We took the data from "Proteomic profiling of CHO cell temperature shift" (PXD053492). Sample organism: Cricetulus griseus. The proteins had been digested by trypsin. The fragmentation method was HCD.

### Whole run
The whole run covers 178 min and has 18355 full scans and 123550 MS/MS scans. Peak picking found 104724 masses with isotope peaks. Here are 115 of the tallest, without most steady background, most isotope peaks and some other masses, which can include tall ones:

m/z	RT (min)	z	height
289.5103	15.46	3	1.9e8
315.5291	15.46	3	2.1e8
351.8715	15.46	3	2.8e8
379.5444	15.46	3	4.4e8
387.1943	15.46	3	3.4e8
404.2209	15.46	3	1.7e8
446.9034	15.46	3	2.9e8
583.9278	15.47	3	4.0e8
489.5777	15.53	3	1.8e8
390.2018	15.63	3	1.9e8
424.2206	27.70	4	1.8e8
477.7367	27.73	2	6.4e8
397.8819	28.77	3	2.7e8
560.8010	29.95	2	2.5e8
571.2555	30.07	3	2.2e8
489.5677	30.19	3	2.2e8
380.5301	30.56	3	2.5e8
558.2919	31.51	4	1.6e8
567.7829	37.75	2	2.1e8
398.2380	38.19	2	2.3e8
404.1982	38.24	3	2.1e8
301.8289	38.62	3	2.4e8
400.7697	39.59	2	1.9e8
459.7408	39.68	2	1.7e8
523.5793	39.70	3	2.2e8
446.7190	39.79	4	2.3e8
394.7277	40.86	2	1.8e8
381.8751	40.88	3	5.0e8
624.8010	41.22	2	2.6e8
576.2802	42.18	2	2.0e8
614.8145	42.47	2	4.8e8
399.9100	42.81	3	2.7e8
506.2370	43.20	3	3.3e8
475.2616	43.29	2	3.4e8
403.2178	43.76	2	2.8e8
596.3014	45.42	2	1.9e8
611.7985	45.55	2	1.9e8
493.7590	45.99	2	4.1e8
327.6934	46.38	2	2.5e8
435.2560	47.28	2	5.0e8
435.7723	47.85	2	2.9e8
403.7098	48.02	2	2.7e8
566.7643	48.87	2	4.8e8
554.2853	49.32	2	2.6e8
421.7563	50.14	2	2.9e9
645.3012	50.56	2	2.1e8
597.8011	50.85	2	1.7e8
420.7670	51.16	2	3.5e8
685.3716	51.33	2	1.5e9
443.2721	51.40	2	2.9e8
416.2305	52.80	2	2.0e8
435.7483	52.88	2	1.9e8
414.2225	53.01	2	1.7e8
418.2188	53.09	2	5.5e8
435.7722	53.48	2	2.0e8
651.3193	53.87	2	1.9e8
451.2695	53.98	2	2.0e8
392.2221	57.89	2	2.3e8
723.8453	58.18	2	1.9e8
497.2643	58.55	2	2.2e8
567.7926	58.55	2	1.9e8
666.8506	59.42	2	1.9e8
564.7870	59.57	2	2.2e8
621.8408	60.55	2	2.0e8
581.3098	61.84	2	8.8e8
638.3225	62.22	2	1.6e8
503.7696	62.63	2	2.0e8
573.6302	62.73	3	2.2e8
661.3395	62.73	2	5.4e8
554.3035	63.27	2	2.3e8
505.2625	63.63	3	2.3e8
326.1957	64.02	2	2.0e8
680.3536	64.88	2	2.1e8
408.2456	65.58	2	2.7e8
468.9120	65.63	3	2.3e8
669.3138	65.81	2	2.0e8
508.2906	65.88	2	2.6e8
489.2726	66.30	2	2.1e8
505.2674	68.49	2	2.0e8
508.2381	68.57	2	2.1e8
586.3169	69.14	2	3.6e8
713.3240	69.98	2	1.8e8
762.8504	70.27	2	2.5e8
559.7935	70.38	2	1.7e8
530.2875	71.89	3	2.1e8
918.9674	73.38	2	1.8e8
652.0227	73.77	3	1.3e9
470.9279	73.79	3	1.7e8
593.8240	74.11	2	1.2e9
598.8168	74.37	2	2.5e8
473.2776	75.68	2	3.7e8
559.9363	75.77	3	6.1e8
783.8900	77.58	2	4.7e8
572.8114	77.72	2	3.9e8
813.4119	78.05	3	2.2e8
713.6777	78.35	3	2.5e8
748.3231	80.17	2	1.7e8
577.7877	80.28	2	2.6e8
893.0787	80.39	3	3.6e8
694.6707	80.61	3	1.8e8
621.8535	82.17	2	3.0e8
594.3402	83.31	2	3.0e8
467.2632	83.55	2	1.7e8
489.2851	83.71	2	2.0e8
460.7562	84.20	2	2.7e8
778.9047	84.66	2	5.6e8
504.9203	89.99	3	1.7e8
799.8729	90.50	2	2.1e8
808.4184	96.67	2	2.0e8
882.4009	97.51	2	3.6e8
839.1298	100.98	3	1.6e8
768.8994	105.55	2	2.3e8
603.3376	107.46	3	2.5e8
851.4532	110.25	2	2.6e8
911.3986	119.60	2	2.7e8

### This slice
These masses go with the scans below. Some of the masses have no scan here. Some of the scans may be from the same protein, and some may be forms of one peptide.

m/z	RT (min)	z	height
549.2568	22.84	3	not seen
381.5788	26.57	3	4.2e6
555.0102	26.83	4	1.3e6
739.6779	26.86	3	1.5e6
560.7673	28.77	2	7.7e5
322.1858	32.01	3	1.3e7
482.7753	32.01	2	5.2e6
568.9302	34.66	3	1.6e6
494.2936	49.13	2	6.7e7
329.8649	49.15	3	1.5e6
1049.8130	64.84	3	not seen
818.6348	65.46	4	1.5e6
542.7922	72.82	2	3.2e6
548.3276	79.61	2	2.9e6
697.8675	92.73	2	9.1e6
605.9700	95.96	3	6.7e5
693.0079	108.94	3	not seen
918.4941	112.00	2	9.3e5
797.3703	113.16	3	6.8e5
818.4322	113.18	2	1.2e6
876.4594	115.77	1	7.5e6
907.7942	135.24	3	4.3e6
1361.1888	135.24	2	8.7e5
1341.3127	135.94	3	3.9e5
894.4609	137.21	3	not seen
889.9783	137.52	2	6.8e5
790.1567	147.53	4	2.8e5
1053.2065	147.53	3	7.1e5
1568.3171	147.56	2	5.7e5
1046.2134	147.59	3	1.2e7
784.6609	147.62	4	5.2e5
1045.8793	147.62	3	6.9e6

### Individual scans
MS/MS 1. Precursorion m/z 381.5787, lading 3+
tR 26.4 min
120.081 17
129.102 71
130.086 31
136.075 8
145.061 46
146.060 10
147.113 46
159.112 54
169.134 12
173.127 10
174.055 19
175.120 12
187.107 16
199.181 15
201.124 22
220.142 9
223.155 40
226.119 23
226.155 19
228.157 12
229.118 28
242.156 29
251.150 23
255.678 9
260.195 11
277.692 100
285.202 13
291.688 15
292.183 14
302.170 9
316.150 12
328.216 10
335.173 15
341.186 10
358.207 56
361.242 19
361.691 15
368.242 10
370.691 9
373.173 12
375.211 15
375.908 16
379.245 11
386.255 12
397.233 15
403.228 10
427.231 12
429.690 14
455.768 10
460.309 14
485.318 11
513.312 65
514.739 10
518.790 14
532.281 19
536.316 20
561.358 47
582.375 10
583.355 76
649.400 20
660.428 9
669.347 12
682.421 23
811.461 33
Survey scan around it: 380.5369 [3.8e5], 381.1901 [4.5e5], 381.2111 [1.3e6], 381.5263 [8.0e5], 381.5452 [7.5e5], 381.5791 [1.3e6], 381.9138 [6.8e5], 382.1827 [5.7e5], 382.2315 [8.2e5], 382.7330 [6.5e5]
Annotation:
  147.113 y(1)+ +K
  260.195 y(2)+ +L
  361.242 y(3)+ +T
  460.309 y(4)+ +V
  561.358 y(5)+ +T
  660.428 y(6)+ +V
  379.245 y(7)++ +P
  285.202 b(2)+ +RK
  386.255 b(3)+ +T
  242.156 b(4)++ +P
  582.375 b(5)+ +V
  291.688 b(5)++
  129.102 y(1)-H2O+
  130.086 y(1)-NH3+
  368.242 b(3)-H2O+
  375.908 precursor-NH3+++
  302.170 TVT internal
Hits:
#1 RKTPVTVTLK [99%]
From: Hypoxia up-regulated protein 1 (HYOU1, Q60432)
Probable co-eluting peptide: SGSVEVPKPNK/3 at m/z 381.21, with b(2)+ 145.061, y(3)+ 358.207, y(5)+ 583.355, y(6)+ 682.421, y(7)+ 811.461

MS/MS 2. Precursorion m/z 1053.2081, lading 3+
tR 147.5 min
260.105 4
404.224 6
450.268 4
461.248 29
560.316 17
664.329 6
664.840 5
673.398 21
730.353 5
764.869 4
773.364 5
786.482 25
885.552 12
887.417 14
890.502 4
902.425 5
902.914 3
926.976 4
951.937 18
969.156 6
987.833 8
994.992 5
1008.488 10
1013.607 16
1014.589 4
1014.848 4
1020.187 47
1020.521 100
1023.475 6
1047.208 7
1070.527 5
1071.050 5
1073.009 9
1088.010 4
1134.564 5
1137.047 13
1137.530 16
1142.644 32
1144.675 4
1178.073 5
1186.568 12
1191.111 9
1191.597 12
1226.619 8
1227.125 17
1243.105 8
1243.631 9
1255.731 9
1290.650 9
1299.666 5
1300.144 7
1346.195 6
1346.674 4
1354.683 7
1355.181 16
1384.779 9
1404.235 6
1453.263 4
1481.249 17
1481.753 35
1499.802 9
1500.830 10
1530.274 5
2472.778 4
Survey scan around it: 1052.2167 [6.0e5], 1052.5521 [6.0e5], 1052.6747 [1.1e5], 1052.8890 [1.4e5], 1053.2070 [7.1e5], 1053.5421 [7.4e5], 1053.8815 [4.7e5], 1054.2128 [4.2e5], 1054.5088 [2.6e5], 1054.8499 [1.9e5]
Annotation:
  404.224 y(4)+
  461.248 y(5)+ +G
  560.316 y(6)+ +V
  673.398 y(7)+ +L
  786.482 y(8)+ +I
  885.552 y(9)+ +V
  1013.607 y(10)+ +Q
  1142.644 y(11)+ +E
  1255.731 y(12)+ +I
  1384.779 y(13)+ +E
  1499.802 y(14)+ +D
  1070.527 y(20)++
  1134.564 y(21)++ +Q
  1191.111 y(22)++ +L
  1226.619 y(23)++ +A
  1290.650 y(24)++ +Q
  1354.683 y(25)++ +Q
  1404.235 y(26)++ +V
  1481.249 y(28)++ +GP
  987.833 y(28)+++
  1020.187 y(29)+++ +P
  450.268 b(5)+
  890.502 b(9)+
  1047.208 precursor-H2O+++
  1020.521 y(29)+++ isotope
  1227.125 y(23)++ isotope
  1355.181 y(25)++ isotope
  1481.753 y(28)++ isotope
Hits:
#1 VPGPVQQALQSAEMSLDEIEQVILVGGATR, carrying a sodium ion in place of a proton (+21.982 Da) at an undetermined site [90%]
From: Hypoxia up-regulated protein 1 (HYOU1, Q60432)

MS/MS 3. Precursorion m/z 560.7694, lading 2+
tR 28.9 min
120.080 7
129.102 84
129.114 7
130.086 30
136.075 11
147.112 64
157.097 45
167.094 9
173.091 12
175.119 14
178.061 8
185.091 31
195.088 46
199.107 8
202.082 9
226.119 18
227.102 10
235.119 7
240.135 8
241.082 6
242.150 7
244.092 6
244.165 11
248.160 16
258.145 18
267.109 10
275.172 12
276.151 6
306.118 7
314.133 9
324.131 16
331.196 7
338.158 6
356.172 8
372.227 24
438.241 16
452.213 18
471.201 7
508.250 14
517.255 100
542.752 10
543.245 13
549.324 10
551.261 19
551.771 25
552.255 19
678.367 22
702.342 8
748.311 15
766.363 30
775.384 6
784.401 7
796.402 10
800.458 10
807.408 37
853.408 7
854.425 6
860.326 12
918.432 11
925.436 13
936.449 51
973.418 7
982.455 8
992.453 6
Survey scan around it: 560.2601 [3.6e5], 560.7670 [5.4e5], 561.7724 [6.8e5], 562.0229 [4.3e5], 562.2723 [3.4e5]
Annotation:
  147.112 y(1)+ +K
  248.160 y(2)+ +T
  549.324 y(5)+ +STL
  678.367 y(6)+ +E
  807.408 y(7)+ +E
  936.449 y(8)+ +E
  517.255 y(9)++ +P
  185.091 b(2)+ +SP
  314.133 b(3)+ +E
  129.102 y(1)-H2O+
  130.086 y(1)-NH3+
  918.432 y(8)-H2O+
  508.250 y(9)-H2O++
  157.097 a(2)+
  551.771 precursor-H2O++
  552.255 precursor-NH3++
  199.107 PE-CO internal
  227.102 PE internal
Hits:
#1 SPEEESTLTK [99%]
From: Hypoxia up-regulated protein 1 (HYOU1, Q60432)

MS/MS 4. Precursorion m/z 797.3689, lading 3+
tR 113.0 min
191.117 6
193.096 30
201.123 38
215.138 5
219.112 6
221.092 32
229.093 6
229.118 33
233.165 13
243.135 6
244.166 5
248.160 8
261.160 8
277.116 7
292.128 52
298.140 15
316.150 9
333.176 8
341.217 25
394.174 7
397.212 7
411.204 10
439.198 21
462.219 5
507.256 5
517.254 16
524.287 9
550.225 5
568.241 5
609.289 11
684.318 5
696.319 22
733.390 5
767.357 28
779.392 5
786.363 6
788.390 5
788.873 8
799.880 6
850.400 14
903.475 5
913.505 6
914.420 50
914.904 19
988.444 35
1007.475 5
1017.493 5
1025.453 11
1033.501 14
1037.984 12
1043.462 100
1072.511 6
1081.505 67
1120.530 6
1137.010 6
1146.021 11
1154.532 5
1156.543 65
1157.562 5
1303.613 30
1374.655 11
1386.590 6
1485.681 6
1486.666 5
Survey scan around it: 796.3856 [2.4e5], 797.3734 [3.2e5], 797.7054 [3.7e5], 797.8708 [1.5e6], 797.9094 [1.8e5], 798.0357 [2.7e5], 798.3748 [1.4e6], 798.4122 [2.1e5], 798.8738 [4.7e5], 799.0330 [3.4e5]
Annotation:
  248.160 y(2)+ +TK
  1033.501 y(9)+
  517.254 y(9)++
  1120.530 y(10)+ +S
  1386.590 y(12)+ +E[+21.9819]D
  799.880 y(14)++ +LV
  850.400 y(15)++ +T
  914.904 y(16)++ +E
  988.444 y(17)++ +F
  1037.984 y(18)++ +V
  1081.505 y(19)++ +S
  1146.021 y(20)++ +E
  229.118 b(2)+ +VE
  316.150 b(3)+ +S
  609.289 y(11)-H2O++
  1072.511 y(19)-H2O++
  1137.010 y(20)-H2O++
  298.140 b(3)-H2O+
  397.212 b(4)-H2O+
  201.123 a(2)+
Hits:
#1 VESVFETLVEDSPEEESTLTK, carrying a sodium ion in place of a proton (+21.982 Da) at an undetermined site [90%]
From: Hypoxia up-regulated protein 1 (HYOU1, Q60432)

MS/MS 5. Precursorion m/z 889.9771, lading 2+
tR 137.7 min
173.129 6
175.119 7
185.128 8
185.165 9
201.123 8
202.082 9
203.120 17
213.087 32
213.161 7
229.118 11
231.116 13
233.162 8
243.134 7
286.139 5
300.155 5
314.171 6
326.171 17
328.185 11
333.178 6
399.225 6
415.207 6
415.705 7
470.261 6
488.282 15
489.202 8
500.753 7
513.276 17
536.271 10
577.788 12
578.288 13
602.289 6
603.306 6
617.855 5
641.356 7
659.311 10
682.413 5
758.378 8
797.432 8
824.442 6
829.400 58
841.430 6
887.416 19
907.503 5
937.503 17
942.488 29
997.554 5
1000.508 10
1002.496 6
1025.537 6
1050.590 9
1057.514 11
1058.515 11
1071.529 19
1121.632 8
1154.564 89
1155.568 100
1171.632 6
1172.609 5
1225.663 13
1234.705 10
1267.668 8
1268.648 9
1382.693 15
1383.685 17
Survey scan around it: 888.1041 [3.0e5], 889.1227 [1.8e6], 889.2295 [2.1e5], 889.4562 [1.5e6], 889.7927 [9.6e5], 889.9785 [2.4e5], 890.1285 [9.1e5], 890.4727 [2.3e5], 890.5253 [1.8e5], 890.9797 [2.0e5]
Annotation:
  175.119 y(1)+ +R
  488.282 y(4)+ +ELA
  603.306 y(5)+ +D
  829.400 y(7)+ +PE
  942.488 y(8)+ +L
  1057.514 y(9)+ +D
  1154.564 y(10)+ +P
  577.788 y(10)++
  185.128 b(2)+ +LA
  314.171 ELA internal
  326.171 DLP internal
  328.185 VLD internal
  399.225 AVLD internal
  578.288 y(10)++ isotope
  1058.515 y(9)+ isotope
  1155.568 y(10)+ isotope
Hits:
#1 LAVLDLPDLPEDELAR [99%]
From: Hypoxia up-regulated protein 1 (HYOU1, Q60432)

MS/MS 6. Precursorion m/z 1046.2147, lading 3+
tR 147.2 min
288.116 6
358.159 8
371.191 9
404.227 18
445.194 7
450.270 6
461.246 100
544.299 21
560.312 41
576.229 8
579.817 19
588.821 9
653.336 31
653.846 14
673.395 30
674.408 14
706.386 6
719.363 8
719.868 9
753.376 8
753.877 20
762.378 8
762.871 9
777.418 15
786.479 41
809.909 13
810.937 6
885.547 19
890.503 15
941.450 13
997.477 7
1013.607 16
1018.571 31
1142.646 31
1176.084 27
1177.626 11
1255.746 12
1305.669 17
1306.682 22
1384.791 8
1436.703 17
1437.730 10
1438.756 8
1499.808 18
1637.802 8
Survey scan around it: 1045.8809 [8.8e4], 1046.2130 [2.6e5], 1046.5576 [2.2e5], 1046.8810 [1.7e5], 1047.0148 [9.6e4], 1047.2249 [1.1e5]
Annotation:
  404.227 y(4)+
  461.246 y(5)+ +G
  560.312 y(6)+ +V
  673.395 y(7)+ +L
  786.479 y(8)+ +I
  885.547 y(9)+ +V
  1013.607 y(10)+ +Q
  1142.646 y(11)+ +E
  1255.746 y(12)+ +I
  1384.791 y(13)+ +E
  1499.808 y(14)+ +D
  450.270 b(5)+
  706.386 b(7)+ +QQ
  777.418 b(8)+ +A
  890.503 b(9)+ +L
  1018.571 b(10)+ +Q
  1305.669 b(13)+ +SAE
  1436.703 b(14)+ +M
  288.116 SAE internal
  358.159 LDE internal
  371.191 IEQ internal
  445.194 SLDE internal
  1306.682 b(13)+ isotope
Hits:
#1 VPGPVQQALQSAEMSLDEIEQVILVGGATR with an M+1 precursor [90%]
From: Hypoxia up-regulated protein 1 (HYOU1, Q60432)

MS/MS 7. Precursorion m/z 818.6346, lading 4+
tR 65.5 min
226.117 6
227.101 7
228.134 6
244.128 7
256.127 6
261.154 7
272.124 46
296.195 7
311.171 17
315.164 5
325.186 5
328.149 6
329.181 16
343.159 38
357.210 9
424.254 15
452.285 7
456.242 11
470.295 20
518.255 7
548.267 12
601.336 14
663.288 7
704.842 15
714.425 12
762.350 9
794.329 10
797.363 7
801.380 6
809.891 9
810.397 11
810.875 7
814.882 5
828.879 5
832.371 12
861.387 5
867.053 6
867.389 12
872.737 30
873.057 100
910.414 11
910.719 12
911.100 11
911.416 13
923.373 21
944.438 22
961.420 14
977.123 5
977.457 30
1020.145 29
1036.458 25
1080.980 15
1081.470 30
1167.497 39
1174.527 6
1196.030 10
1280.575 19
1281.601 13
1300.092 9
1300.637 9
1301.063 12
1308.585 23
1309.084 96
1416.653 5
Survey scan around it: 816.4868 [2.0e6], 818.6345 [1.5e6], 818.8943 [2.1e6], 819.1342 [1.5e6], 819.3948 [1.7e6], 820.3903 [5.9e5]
Annotation:
  518.255 y(5)+
  832.371 y(8)+ +NAE
  961.420 y(9)+ +E
  1174.527 y(11)+ +NV
  910.414 y(16)++
  1080.980 y(19)++ +PED
  797.363 y(21)+++ +TK
  1308.585 y(23)++ +PE
  872.737 y(23)+++
  977.123 y(26)+++ +VTI
  272.124 b(3)+ +DVG
  343.159 b(4)+ +A
  329.181 y(3)-H2O+
  1300.092 y(23)-NH3++
  244.128 a(3)+
  315.164 a(4)+
  228.134 VGA internal
  328.149 PET internal
  456.242 PETK internal
Hits:
#1 DVGAVTIPETKPEDVKEEC[+57.0215]NVENAENGEAK [90%]
From: High-mobility group nucleosome binding domain 5 (Hmgn5, G3I1P6)
Probable co-eluting peptide: IDKLMIEMDGTENK/2 at m/z 818.89, with y(2)+ 261.154, b(3)+ 357.210, b(4)+ 470.295, y(5)+ 548.267, b(5)+ 601.336, y(6)+ 663.288, b(6)+ 714.425, y(7)+ 794.329, y(8)+ 923.373, y(9)+ 1036.458, y(10)+ 1167.497, y(11)+ 1280.575

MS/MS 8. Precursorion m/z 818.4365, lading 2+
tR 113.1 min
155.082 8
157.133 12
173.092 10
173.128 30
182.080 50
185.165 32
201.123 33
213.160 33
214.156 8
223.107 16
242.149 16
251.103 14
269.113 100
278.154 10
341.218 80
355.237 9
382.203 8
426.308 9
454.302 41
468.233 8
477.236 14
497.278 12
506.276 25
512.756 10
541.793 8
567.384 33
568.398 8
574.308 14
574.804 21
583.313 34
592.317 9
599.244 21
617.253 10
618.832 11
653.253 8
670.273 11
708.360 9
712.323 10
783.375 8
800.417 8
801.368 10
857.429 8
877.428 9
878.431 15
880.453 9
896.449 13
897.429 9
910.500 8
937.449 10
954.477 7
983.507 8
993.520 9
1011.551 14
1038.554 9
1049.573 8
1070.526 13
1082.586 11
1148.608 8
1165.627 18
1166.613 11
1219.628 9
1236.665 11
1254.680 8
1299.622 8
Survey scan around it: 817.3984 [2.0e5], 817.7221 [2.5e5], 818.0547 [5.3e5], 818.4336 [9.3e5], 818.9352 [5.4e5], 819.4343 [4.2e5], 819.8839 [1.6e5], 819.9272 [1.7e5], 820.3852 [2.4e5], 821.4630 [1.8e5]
Annotation:
  182.080 y(1)+ +Y
  269.113 y(2)+ +S
  382.203 y(3)+ +L
  213.160 b(2)+ +VL
  341.218 b(3)+ +Q
  454.302 b(4)+ +L
  567.384 b(5)+ +I
  910.500 b(8)+ +NDN
  1011.551 b(9)+ +T
  1082.586 b(10)+ +A
  1254.680 b(12)+ +TA
  251.103 y(2)-H2O+
  708.360 y(7)-H2O+
  993.520 b(9)-H2O+
  1165.627 b(11)-H2O+
  1166.613 b(11)-NH3+
  1236.665 b(12)-H2O+
  185.165 a(2)+
  426.308 a(4)+
  155.082 TA-H2O internal
  173.092 TA internal
  173.128 LS-CO internal
  201.123 LS internal
  214.156 LQ-CO internal
  242.149 LQ internal
  355.237 LQL internal
Hits:
#1 VLQLINDNTATALSY [90%]
From: Hypoxia up-regulated protein 1 (HYOU1, Q60432)

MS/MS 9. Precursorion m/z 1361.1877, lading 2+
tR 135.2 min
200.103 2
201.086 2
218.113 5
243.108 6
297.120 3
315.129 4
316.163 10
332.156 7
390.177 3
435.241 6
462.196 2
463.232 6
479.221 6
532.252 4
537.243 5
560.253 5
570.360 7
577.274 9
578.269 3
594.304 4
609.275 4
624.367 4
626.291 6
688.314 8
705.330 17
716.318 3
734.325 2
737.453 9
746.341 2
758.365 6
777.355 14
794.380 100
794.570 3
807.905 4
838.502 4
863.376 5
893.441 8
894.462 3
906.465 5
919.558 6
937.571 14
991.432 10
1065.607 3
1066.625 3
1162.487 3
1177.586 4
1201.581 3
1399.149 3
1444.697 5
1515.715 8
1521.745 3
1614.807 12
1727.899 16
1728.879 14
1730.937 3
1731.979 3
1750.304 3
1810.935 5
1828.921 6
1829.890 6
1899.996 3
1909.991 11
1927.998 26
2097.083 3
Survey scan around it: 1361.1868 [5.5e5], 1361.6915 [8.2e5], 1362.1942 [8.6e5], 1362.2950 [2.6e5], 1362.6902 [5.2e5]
Annotation:
  218.113 y(2)+ +QA
  332.156 y(3)+ +N
  479.221 y(4)+ +F
  626.291 y(5)+ +F
  794.380 y(7)+ +PA
  893.441 y(8)+ +V
  1730.937 y(16)+
  734.325 b(7)+
  863.376 b(8)+ +E
  991.432 b(9)+ +Q
  1201.581 b(11)+ +PI
  1444.697 b(13)+ +KD
  1515.715 b(14)+ +A
  758.365 b(14)++
  1614.807 b(15)+ +V
  807.905 b(15)++
  1727.899 b(16)+ +I
  1828.921 b(17)+ +T
  1927.998 b(18)+ +V
  200.103 y(2)-H2O+
  201.086 y(2)-NH3+
  315.129 y(3)-NH3+
  462.196 y(4)-NH3+
  609.275 y(5)-NH3+
  777.355 y(7)-NH3+
  716.318 b(7)-H2O+
  1810.935 b(17)-H2O+
  906.465 b(17)-NH3++
  1909.991 b(18)-H2O+
  1899.996 a(18)+
  243.108 NQ internal
  316.163 PAF internal
  390.177 FNQ internal
  463.232 PAFF internal
  537.243 FFNQ internal
  577.274 PAFFN internal
  624.367 PIKDAV internal
  705.330 PAFFNQ internal
Hits:
#1 SLAEDFAEQPIKDAVITVPAFFNQA [99%]
From: Hypoxia up-regulated protein 1 (HYOU1, Q60432)

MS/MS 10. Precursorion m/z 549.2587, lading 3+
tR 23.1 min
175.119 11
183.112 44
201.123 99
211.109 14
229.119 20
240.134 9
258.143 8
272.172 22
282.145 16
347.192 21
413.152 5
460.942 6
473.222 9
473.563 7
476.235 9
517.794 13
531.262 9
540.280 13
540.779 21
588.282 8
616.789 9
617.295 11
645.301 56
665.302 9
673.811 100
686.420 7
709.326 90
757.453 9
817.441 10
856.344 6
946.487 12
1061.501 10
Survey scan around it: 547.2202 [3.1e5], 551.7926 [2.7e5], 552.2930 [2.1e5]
Annotation:
  347.192 y(3)+ +AEK
  476.235 y(4)+ +E
  817.441 y(7)+ +NKV
  946.487 y(8)+ +E
  1061.501 y(9)+ +D
  531.262 y(9)++
  588.282 y(10)++ +N
  616.789 y(11)++ +G
  645.301 y(12)++ +G
  673.811 y(13)++ +G
  709.326 y(14)++ +A
  473.222 y(14)+++
  229.119 b(2)+ +EV
  258.143 y(2)-H2O+
  665.302 y(13)-NH3++
  211.109 b(2)-H2O+
  282.145 b(3)-H2O+
  201.123 a(2)+
  617.295 y(11)++ isotope
Hits:
#1 EVAGGGNDENKVEAEK [99%]
From: High-mobility group nucleosome binding domain 5 (Hmgn5, G3I1P6)

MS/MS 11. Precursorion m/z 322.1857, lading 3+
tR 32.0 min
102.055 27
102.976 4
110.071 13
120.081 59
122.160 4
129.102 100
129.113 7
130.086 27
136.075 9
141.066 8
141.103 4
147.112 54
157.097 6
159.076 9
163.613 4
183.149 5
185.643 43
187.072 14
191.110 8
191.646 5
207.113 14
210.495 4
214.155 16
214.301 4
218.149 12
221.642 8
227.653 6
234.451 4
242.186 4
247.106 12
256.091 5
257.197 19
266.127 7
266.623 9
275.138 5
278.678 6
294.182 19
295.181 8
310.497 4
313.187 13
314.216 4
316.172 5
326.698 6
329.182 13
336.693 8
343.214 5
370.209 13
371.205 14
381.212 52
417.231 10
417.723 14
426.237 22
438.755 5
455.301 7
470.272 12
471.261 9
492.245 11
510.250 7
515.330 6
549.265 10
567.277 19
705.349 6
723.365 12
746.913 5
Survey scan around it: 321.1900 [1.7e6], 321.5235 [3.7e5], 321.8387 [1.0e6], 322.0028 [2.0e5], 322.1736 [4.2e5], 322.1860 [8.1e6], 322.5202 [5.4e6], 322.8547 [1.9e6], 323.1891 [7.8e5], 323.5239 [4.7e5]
Annotation:
  147.112 y(1)+ +K
  294.182 y(2)+ +F
  381.212 y(3)+ +S
  191.110 y(3)++
  510.250 y(4)+ +E
  567.277 y(5)+ +G
  723.365 y(7)+ +GV
  426.237 y(8)++ +K
  242.186 b(2)+ +LK
  455.301 b(5)+ +GVG
  129.102 y(1)-H2O+
  130.086 y(1)-NH3+
  492.245 y(4)-H2O+
  549.265 y(5)-H2O+
  275.138 y(5)-H2O++
  705.349 y(7)-H2O+
  417.231 y(8)-H2O++
  417.723 y(8)-NH3++
  141.103 b(3)-H2O++
  157.097 GV internal
  159.076 GE-CO internal
  187.072 GE internal
  102.055 E immonium
  120.081 F immonium
Hits:
#1 LKGVGESFK [99%]
From: a variant or close relative of Hypoxia up-regulated protein 1 (HYOU1, Q60432)

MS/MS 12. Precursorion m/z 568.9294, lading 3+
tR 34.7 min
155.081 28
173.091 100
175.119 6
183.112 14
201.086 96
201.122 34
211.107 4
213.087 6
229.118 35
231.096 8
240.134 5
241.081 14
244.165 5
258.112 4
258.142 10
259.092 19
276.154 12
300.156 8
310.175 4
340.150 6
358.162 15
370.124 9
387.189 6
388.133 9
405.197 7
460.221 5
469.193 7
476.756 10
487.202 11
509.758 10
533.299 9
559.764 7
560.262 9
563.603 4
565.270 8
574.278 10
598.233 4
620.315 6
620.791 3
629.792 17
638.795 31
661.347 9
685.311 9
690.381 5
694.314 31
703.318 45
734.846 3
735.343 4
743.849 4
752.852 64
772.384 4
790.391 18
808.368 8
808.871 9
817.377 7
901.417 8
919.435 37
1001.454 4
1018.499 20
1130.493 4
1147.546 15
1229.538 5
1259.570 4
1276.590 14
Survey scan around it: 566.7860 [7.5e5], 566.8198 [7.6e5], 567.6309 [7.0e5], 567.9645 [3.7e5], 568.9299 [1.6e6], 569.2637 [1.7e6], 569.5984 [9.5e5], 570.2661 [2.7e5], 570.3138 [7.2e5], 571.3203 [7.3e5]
Annotation:
  276.154 y(2)+ +EK
  405.197 y(3)+ +E
  533.299 y(4)+ +K
  661.347 y(5)+ +Q
  790.391 y(6)+ +E
  919.435 y(7)+ +E
  460.221 y(7)++
  1018.499 y(8)+ +V
  509.758 y(8)++
  1147.546 y(9)+ +E
  574.278 y(9)++
  1276.590 y(10)+ +E
  638.795 y(10)++
  703.318 y(11)++ +E
  752.852 y(12)++ +V
  817.377 y(13)++ +E
  201.086 b(2)+ +AE
  300.156 b(3)+ +V
  258.142 y(2)-H2O+
  387.189 y(3)-H2O+
  772.384 y(6)-H2O+
  901.417 y(7)-H2O+
  565.270 y(9)-H2O++
  1259.570 y(10)-NH3+
  629.792 y(10)-H2O++
  694.314 y(11)-H2O++
  743.849 y(12)-H2O++
  808.368 y(13)-H2O++
  808.871 y(13)-NH3++
  173.091 a(2)+
  201.122 EV-CO internal
  211.107 EV-H2O internal
  229.118 EV internal
  231.096 EE-CO internal
  241.081 EE-H2O internal
  259.092 EE internal
  340.150 EVE-H2O internal
  358.162 EVE internal
  370.124 EEE-H2O internal
  388.133 EEE internal
  487.202 EVEE internal
Hits:
#1 AEVEEEVEEQKEEK [99%]
From: High-mobility group nucleosome binding domain 5 (Hmgn5, G3I1P6)

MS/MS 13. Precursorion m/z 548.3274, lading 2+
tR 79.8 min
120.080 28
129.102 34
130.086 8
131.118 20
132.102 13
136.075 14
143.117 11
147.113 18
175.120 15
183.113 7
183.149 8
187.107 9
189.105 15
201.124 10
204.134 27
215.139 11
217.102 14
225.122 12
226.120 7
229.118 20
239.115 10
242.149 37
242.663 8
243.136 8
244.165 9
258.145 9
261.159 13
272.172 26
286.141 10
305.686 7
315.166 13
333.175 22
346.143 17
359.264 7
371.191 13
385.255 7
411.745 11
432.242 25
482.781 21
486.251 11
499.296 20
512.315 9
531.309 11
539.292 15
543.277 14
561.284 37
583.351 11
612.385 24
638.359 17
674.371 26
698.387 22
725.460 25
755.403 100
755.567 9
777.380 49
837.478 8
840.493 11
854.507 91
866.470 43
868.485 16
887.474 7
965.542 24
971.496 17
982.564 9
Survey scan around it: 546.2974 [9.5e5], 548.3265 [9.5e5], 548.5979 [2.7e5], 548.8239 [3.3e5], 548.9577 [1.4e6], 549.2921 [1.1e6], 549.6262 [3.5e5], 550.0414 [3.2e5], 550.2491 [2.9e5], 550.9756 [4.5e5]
Annotation:
  175.120 y(1)+ +R
  272.172 y(2)+ +P
  385.255 y(3)+ +L
  499.296 y(4)+ +N
  612.385 y(5)+ +L
  725.460 y(6)+ +L
  854.507 y(7)+ +E
  982.564 y(8)+ +Q
  242.149 b(2)+ +IQ
  371.191 b(3)+ +E
  837.478 y(7)-NH3+
  965.542 y(8)-NH3+
  482.781 y(8)-H2O++
  225.122 b(2)-NH3+
Hits:
#1 IQELLNLPR [99%]
From: Protein O-glucosyltransferase 1 (H671_4g13180, A0A061I158)

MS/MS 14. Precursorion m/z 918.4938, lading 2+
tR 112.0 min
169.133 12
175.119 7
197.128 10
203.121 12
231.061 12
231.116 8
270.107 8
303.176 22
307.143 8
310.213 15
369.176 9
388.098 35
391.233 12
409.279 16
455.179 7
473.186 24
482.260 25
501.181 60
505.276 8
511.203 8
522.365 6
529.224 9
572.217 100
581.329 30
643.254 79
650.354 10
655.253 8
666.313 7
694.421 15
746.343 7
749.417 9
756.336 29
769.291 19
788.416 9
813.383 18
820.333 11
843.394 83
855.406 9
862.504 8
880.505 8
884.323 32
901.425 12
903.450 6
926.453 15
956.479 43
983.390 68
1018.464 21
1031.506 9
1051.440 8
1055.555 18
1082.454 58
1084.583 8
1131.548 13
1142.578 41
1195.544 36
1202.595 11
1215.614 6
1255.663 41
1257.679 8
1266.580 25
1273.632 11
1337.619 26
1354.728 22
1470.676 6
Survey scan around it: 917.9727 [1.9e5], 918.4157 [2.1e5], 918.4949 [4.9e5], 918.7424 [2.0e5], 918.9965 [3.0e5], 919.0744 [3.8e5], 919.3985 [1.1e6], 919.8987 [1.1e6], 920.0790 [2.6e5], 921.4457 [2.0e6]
Annotation:
  175.119 y(1)+ +R
  303.176 y(2)+ +Q
  746.343 y(7)+
  843.394 y(8)+ +P
  956.479 y(9)+ +I
  1055.555 y(10)+ +V
  1142.578 y(11)+ +S
  1255.663 y(12)+ +L
  1354.728 y(13)+ +V
  270.107 b(3)+ +GDP
  369.176 b(4)+ +V
  482.260 b(5)+ +L
  581.329 b(6)+ +V
  880.505 b(9)+ +LSV
  862.504 b(9)-H2O+
  310.213 PVL internal
  409.279 PVLV internal
  522.365 PVLVL internal
Hits:
#1 GDPVLVLSVIPGAAEDQR [99%]
From: Thioredoxin domain-containing protein 15 isoform X2 (Txndc15, A0A9J7FSC5)

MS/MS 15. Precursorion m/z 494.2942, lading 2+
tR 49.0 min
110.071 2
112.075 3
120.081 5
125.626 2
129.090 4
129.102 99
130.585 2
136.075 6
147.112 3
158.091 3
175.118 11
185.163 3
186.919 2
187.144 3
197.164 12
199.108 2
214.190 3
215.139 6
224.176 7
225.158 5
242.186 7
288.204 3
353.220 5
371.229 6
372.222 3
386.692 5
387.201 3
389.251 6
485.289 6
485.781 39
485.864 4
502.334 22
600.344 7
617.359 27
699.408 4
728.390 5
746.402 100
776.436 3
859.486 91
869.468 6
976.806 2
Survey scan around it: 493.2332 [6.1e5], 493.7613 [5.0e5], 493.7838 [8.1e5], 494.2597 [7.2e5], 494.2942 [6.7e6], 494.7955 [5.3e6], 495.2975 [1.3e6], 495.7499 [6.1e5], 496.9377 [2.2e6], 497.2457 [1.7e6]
Annotation:
  175.118 y(1)+ +R
  288.204 y(2)+ +L
  389.251 y(3)+ +T
  502.334 y(4)+ +L
  617.359 y(5)+ +D
  746.402 y(6)+ +E
  859.486 y(7)+ +L
  242.186 b(2)+ +KL
  371.229 b(3)+ +E
  158.091 y(1)-NH3+
  372.222 y(3)-NH3+
  728.390 y(6)-H2O+
  224.176 b(2)-H2O+
  225.158 b(2)-NH3+
  353.220 b(3)-H2O+
  214.190 a(2)+
  485.289 precursor-H2O++
  485.781 precursor-NH3++
  187.144 LT-CO internal
  215.139 LT internal
Hits:
#1 KLEDLTLR [99%]
From: Hypoxia up-regulated protein 1 (HYOU1, Q60432)

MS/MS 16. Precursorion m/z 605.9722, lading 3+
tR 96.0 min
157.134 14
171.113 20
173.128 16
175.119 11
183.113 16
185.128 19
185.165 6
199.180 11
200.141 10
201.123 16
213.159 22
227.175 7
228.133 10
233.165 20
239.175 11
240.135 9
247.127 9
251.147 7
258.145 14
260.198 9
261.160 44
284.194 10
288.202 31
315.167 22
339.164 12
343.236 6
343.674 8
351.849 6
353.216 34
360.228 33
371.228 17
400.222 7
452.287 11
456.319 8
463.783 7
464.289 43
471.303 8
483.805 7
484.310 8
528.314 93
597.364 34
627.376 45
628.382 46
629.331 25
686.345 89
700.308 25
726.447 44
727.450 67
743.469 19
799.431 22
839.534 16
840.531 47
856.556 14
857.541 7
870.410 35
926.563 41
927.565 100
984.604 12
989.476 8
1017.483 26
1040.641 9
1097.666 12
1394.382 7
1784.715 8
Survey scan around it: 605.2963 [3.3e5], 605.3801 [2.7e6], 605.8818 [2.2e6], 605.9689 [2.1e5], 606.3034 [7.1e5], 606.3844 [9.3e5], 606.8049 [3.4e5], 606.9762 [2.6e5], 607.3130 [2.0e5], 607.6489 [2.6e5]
Annotation:
  175.119 y(1)+ +R
  288.202 y(2)+ +L
  629.331 y(5)+ +PED
  315.167 y(5)++
  686.345 y(6)+ +G
  343.674 y(6)++
  799.431 y(7)+ +L
  400.222 y(7)++
  251.147 b(2)+ +HI
  700.308 b(6)+
  870.410 b(8)+ +LG
  1017.483 b(9)+ +F
Hits:
#1 HINYGDLGFLGPEDLR [99%]
From: Hypoxia up-regulated protein 1 (HYOU1, Q60432)

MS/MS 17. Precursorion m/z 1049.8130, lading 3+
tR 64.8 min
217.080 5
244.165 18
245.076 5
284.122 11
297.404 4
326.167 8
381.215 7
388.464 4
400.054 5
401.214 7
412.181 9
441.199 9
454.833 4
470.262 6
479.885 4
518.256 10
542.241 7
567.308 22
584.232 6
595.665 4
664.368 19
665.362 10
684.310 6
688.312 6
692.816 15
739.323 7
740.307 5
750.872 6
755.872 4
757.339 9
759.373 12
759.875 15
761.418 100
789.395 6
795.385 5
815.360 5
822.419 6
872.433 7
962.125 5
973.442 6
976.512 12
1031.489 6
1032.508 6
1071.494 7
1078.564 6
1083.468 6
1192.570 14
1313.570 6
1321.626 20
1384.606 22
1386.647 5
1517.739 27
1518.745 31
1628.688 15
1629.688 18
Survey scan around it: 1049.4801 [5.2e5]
Annotation:
  244.165 y(2)+ +PK
  470.262 y(4)+ +PE
  567.308 y(5)+ +P
  664.368 y(6)+ +P
  761.418 y(7)+ +P
  381.215 y(7)++
  976.512 y(9)+ +SQ
  1192.570 y(11)+ +DT
  1321.626 y(12)+ +E
  1517.739 y(14)+ +PV
  759.373 y(14)++
  245.076 b(2)+ +DE
  1628.688 b(15)+
  750.872 y(14)-NH3++
  217.080 a(2)+
  284.122 EPG internal
  412.181 PGEQ internal
  441.199 PVED internal
  518.256 PPPPE internal
  542.241 PVEDT internal
  584.232 PGEQGD internal
  759.875 y(14)++ isotope
  1518.745 y(14)+ isotope
  1629.688 b(15)+ isotope
Hits:
#1 DEPGEQGDLKEETEAPVEDTSQPPPPEPK with an M+2 precursor [90%]
From: Hypoxia up-regulated protein 1 (HYOU1, Q60432)

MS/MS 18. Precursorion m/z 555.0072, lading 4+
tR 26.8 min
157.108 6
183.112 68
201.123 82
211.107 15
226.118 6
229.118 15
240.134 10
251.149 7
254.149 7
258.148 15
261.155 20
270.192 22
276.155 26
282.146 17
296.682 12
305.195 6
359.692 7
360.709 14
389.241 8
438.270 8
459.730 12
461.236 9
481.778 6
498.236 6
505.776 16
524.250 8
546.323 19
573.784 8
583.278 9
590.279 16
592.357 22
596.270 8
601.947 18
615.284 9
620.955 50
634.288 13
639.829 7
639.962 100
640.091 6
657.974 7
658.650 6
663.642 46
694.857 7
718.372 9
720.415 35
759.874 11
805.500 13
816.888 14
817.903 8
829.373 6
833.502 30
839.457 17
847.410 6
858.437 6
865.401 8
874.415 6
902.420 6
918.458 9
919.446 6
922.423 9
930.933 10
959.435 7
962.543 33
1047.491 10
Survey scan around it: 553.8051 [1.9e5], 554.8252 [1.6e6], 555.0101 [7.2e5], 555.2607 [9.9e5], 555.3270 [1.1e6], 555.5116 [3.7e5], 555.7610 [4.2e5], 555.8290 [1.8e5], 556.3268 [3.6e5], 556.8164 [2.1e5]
Against scan 10, this peptide measures about 571.25 Da heavier. Recurring here: scan 10's b(2)+. Shifted by that mass, divided by the ion's charge: that scan's y(3)+ to 918.458 (y(8)+ here), y(4)+ to 1047.491 (y(9)+ here), y(9)++ to 816.888 (y(14)++ here), y(11)++ to 902.420 (y(16)++ here), y(12)++ to 930.933 (y(17)++ here).
Annotation:
  261.155 y(2)+ +NK
  461.236 y(4)+ +AE
  590.279 y(5)+ +E
  718.372 y(6)+ +K
  359.692 y(6)++
  847.410 y(7)+ +E
  918.458 y(8)+ +A
  459.730 y(8)++
  1047.491 y(9)+ +E
  524.250 y(9)++
  573.784 y(10)++ +V
  694.857 y(12)++ +NK
  816.888 y(14)++ +DE
  902.420 y(16)++ +GN
  601.947 y(16)+++
  930.933 y(17)++ +G
  620.955 y(17)+++
  959.435 y(18)++ +G
  639.962 y(18)+++
  663.642 y(19)+++ +A
  229.118 b(2)+ +EV
  865.401 y(15)-NH3++
  922.423 y(17)-NH3++
  211.107 b(2)-H2O+
  282.146 b(3)-H2O+
  201.123 a(2)+
Hits:
#1 EVAGGGNDENKVEAEKEAENK [99%]
From: High-mobility group nucleosome binding domain 5 (Hmgn5, G3I1P6)
Probable co-eluting peptide: RLPPQQIEK/2 at m/z 554.82, with b(2)+ 270.192, y(2)+ 276.155, y(3)+ 389.241, b(5)+ 592.357, b(6)+ 720.415, b(7)+ 833.502, y(7)+ 839.457, b(8)+ 962.543

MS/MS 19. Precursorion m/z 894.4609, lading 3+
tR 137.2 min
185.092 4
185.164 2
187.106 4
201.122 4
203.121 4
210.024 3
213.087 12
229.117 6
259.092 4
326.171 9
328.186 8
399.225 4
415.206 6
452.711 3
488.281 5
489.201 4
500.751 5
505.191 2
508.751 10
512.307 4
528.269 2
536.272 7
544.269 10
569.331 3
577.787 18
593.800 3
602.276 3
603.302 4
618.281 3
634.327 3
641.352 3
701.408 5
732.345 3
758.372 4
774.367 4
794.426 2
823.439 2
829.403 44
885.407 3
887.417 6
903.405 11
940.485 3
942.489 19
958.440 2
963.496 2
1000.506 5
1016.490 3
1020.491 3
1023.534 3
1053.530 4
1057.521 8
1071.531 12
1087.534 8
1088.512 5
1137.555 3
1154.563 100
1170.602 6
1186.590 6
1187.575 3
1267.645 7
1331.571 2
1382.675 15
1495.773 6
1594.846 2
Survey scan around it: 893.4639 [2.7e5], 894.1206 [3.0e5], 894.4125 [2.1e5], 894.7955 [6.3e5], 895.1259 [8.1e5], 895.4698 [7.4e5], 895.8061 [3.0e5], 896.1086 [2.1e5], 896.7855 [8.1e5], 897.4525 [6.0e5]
Against scan 5, the neutral mass is about 902.42 Da heavier. Recurring here: that scan's y(4)+, y(5)+, y(7)+, y(8)+, y(9)+, y(10)+ and y(10)++. Moved by the same mass: scan 5's b(2)+ to 1087.534 (b(10)+ here).
Annotation:
  488.281 y(4)+
  603.302 y(5)+ +D
  732.345 y(6)+ +E
  829.403 y(7)+ +P
  415.206 y(7)++
  942.489 y(8)+ +L
  1057.521 y(9)+ +D
  1154.563 y(10)+ +P
  577.787 y(10)++
  1267.645 y(11)+ +L
  634.327 y(11)++
  1382.675 y(12)+ +D
  1495.773 y(13)+ +L
  1594.846 y(14)+ +V
  505.191 b(4)+
  618.281 b(5)+ +I
  774.367 b(7)+ +GV
  903.405 b(8)+ +E
  1016.490 b(9)+ +L
  1087.534 b(10)+ +A
  1186.590 b(11)+ +V
  1137.555 y(10)-NH3+
  1023.534 y(19)-H2O++
  885.407 b(8)-H2O+
  185.092 PD-CO internal
  201.122 VE-CO internal
  213.087 PD internal
  229.117 VE internal
  259.092 EE internal
  326.171 DLP internal
  328.186 VLD internal
  399.225 EIGV internal
Hits:
#1 M[+15.9949]VEEIGVELAVLDLPDLPEDELAR [90%]
From: Hypoxia up-regulated protein 1 (HYOU1, Q60432)

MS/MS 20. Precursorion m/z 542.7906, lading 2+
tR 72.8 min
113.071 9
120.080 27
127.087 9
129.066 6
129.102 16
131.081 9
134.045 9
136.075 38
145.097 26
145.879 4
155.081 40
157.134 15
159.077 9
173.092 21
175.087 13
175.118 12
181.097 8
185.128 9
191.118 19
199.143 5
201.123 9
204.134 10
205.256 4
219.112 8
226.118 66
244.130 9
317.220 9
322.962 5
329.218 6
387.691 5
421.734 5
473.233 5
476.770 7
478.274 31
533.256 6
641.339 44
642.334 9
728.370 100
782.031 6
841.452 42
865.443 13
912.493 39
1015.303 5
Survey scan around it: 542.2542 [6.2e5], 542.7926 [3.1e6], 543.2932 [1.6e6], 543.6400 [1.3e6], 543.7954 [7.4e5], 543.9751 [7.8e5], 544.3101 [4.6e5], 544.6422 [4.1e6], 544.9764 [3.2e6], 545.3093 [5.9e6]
Annotation:
  175.118 y(1)+ +R
  478.274 y(4)+ +GVF
  641.339 y(5)+ +Y
  728.370 y(6)+ +S
  841.452 y(7)+ +L
  912.493 y(8)+ +A
  173.092 b(2)+ +AT
  244.130 b(3)+ +A
  155.081 b(2)-H2O+
  226.118 b(3)-H2O+
  145.097 a(2)+
  157.134 AL-CO internal
  185.128 AL internal
  201.123 LS internal
  120.080 F immonium
  136.075 Y immonium
Hits:
#1 ATALSYGVFR [99%]
From: Hypoxia up-regulated protein 1 (HYOU1, Q60432)

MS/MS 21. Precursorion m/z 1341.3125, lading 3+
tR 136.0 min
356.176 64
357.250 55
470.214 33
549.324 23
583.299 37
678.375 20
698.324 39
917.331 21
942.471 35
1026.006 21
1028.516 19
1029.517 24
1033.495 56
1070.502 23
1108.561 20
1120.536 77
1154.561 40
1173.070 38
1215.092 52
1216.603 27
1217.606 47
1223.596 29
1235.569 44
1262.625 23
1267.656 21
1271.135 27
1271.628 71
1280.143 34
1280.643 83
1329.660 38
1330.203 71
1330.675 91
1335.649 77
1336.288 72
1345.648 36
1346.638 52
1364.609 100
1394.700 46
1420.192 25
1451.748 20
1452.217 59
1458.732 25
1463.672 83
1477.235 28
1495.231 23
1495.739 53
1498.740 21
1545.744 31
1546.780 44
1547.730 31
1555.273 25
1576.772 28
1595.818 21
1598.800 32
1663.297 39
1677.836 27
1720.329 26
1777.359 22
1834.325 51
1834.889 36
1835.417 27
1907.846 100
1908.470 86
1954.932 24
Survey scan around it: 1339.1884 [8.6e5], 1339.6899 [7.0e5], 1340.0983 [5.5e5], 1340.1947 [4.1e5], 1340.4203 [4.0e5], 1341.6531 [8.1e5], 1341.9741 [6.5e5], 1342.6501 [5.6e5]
Annotation:
  549.324 y(5)+
  678.375 y(6)+ +E
  1033.495 y(9)+ +PEE
  1120.536 y(10)+ +S
  1235.569 y(11)+ +D
  1364.609 y(12)+ +E
  1463.672 y(13)+ +V
  1576.772 y(14)+ +L
  1677.836 y(15)+ +T
  1262.625 y(22)++
  1420.192 y(25)++ +SLD
  1720.329 y(31)++
  356.176 b(3)+ +AHF
  470.214 b(4)+ +N
  583.299 b(5)+ +L
  698.324 b(6)+ +D
  1070.502 b(10)+
  1498.740 b(14)+
  1108.561 b(20)++
  1173.070 b(21)++ +E
  1223.596 b(22)++ +T
  1280.143 b(23)++ +L
  1329.660 b(24)++ +V
  1495.231 b(27)++ +EDS
  1545.744 y(28)-H2O++
  1026.006 b(19)-H2O++
  1215.092 b(22)-NH3++
  1271.135 b(23)-H2O++
  1271.628 b(23)-NH3++
  1335.649 precursor-NH3+++
  1280.643 b(23)++ isotope
  1495.739 b(27)++ isotope
Hits:
#1 AHFNLDESGVLSLDRVESVFETLVEDSPEEESTLTK [90%]
From: Hypoxia up-regulated protein 1 (HYOU1, Q60432)

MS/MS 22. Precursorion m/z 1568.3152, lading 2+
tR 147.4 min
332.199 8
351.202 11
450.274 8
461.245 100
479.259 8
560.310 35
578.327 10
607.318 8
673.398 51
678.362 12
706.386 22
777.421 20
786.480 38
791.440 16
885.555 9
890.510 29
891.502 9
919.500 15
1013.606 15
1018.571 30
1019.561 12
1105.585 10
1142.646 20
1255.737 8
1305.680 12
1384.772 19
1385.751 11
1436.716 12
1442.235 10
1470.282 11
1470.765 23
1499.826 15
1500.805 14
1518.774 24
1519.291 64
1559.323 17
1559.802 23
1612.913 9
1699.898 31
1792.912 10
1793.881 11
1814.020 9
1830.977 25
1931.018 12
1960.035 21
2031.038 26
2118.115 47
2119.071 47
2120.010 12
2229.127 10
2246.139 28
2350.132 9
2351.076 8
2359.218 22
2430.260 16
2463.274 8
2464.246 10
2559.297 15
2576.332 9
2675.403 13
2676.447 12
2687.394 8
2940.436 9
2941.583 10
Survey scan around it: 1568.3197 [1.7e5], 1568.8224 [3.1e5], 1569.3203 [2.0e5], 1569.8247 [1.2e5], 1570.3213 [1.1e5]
Relative to scan 2, this peptide measures about 21.99 Da lighter. Shared peaks include scan 2's y(7)+, y(8)+, y(9)+, y(10)+, y(11)+, y(12)+, y(13)+ and y(14)+. Moved by the same mass, divided by the ion's charge: that scan's y(28)++ to 1470.282.
Annotation:
  461.245 y(5)+
  560.310 y(6)+ +V
  673.398 y(7)+ +L
  786.480 y(8)+ +I
  885.555 y(9)+ +V
  1013.606 y(10)+ +Q
  1142.646 y(11)+ +E
  1255.737 y(12)+ +I
  1384.772 y(13)+ +E
  1499.826 y(14)+ +D
  1612.913 y(15)+ +L
  1699.898 y(16)+ +S
  1830.977 y(17)+ +M
  1960.035 y(18)+ +E
  2031.038 y(19)+ +A
  2118.115 y(20)+ +S
  2246.139 y(21)+ +Q
  2359.218 y(22)+ +L
  2430.260 y(23)+ +A
  1470.282 y(28)++
  1518.774 y(29)++ +P
  351.202 b(4)+
  450.274 b(5)+ +V
  578.327 b(6)+ +Q
  706.386 b(7)+ +Q
  777.421 b(8)+ +A
  890.510 b(9)+ +L
  1018.571 b(10)+ +Q
  1105.585 b(11)+ +S
  1305.680 b(13)+ +AE
  1436.716 b(14)+ +M
  2350.132 b(22)+
  2463.274 b(23)+ +I
  2576.332 b(24)+ +L
  2675.403 b(25)+ +V
  2229.127 y(21)-NH3+
  2559.297 b(24)-NH3+
  1559.323 precursor-H2O++
  1559.802 precursor-NH3++
  479.259 PGPVQ internal
  607.318 PGPVQQ internal
Hits:
#1 VPGPVQQALQSAEMSLDEIEQVILVGGATR [99%]
From: Hypoxia up-regulated protein 1 (HYOU1, Q60432)

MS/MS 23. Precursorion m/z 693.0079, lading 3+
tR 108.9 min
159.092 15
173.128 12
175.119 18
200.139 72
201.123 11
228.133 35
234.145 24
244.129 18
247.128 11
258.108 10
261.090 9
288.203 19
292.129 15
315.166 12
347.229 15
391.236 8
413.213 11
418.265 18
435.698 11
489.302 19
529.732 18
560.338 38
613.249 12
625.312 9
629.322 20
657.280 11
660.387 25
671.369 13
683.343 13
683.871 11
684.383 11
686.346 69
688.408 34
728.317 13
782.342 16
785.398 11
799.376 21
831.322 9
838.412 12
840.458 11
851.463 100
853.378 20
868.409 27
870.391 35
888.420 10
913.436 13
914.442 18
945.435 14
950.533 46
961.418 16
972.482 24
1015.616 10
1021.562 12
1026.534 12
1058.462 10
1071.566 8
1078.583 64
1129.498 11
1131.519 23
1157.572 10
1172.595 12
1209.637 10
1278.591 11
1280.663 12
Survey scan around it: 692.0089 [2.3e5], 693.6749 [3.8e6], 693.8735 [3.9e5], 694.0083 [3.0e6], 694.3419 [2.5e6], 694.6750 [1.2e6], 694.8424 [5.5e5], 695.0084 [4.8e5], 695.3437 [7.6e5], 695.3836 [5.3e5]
Against scan 16, this peptide measures about 261.11 Da heavier. Recurring here: that scan's y(1)+, y(2)+, y(5)+, y(5)++ and y(6)+. Shifted by that mass: scan 16's b(6)+ to 961.418 (b(8)+ here), b(8)+ to 1131.519 (b(10)+ here), b(9)+ to 1278.591 (b(11)+ here).
Annotation:
  175.119 y(1)+ +R
  288.203 y(2)+ +L
  629.322 y(5)+ +PED
  315.166 y(5)++
  686.346 y(6)+ +G
  961.418 b(8)+
  1131.519 b(10)+ +LG
  1278.591 b(11)+ +F
Hits:
#1 NFHINYGDLGFLGPEDLR [90%]
From: Hypoxia up-regulated protein 1 (HYOU1, Q60432)

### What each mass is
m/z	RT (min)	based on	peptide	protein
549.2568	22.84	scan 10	EVAGGGNDENKVEAEK	Hmgn5
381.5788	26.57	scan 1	RKTPVTVTLK	HYOU1
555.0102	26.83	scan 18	EVAGGGNDENKVEAEKEAENK	Hmgn5
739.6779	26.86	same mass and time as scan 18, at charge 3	EVAGGGNDENKVEAEKEAENK	Hmgn5
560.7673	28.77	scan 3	SPEEESTLTK	HYOU1
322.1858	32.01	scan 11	LKGVGESFK	a variant or close relative of HYOU1
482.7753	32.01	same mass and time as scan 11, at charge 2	LKGVGESFK	a variant or close relative of HYOU1
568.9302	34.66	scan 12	AEVEEEVEEQKEEK	Hmgn5
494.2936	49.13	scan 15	KLEDLTLR	HYOU1
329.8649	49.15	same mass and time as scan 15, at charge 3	KLEDLTLR	HYOU1
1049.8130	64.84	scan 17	DEPGEQGDLKEETEAPVEDTSQPPPPEPK with an M+2 precursor	HYOU1
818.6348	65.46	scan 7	DVGAVTIPETKPEDVKEEC[+57.0215]NVENAENGEAK	Hmgn5
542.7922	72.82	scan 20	ATALSYGVFR	HYOU1
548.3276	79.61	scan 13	IQELLNLPR	Protein O-glucosyltransferase 1 (A0A061I158)
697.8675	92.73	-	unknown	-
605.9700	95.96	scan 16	HINYGDLGFLGPEDLR	HYOU1
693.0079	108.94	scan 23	NFHINYGDLGFLGPEDLR	HYOU1
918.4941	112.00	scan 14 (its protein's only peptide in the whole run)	GDPVLVLSVIPGAAEDQR	Txndc15 (rests on one peptide)
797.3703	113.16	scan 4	VESVFETLVEDSPEEESTLTK with a sodium ion in place of a proton (+21.982 Da); the site is not settled	HYOU1
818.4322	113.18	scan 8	VLQLINDNTATALSY	HYOU1
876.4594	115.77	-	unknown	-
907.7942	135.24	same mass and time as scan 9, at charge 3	SLAEDFAEQPIKDAVITVPAFFNQA	HYOU1
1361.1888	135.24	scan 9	SLAEDFAEQPIKDAVITVPAFFNQA	HYOU1
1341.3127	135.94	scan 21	AHFNLDESGVLSLDRVESVFETLVEDSPEEESTLTK	HYOU1
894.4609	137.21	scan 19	M[+15.9949]VEEIGVELAVLDLPDLPEDELAR	HYOU1
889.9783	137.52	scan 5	LAVLDLPDLPEDELAR	HYOU1
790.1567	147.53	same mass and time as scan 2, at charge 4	VPGPVQQALQSAEMSLDEIEQVILVGGATR and a sodium ion in place of a proton (+21.982 Da), position not fixed by the fragments	HYOU1
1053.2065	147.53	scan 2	VPGPVQQALQSAEMSLDEIEQVILVGGATR with a sodium ion in place of a proton (+21.982 Da); the site is not settled	HYOU1
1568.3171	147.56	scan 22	VPGPVQQALQSAEMSLDEIEQVILVGGATR	HYOU1
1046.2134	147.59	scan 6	VPGPVQQALQSAEMSLDEIEQVILVGGATR with an M+1 precursor	HYOU1
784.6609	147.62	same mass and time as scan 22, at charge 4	VPGPVQQALQSAEMSLDEIEQVILVGGATR	HYOU1
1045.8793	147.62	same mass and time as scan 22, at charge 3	VPGPVQQALQSAEMSLDEIEQVILVGGATR	HYOU1

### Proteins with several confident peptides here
- Scans 1, 2, 3, 4, 5, 6, 8, 9, 11, 15, 16, 17, 19, 20, 21, 22 and 23: 15 peptides of Hypoxia up-regulated protein 1 (HYOU1, Q60432) or of its close relatives.
- Scans 7, 10, 12 and 18: 4 peptides of High-mobility group nucleosome binding domain 5 (Hmgn5, G3I1P6). These scans cover residues 55-84, 204-217 and 262-282 of its 297 residues.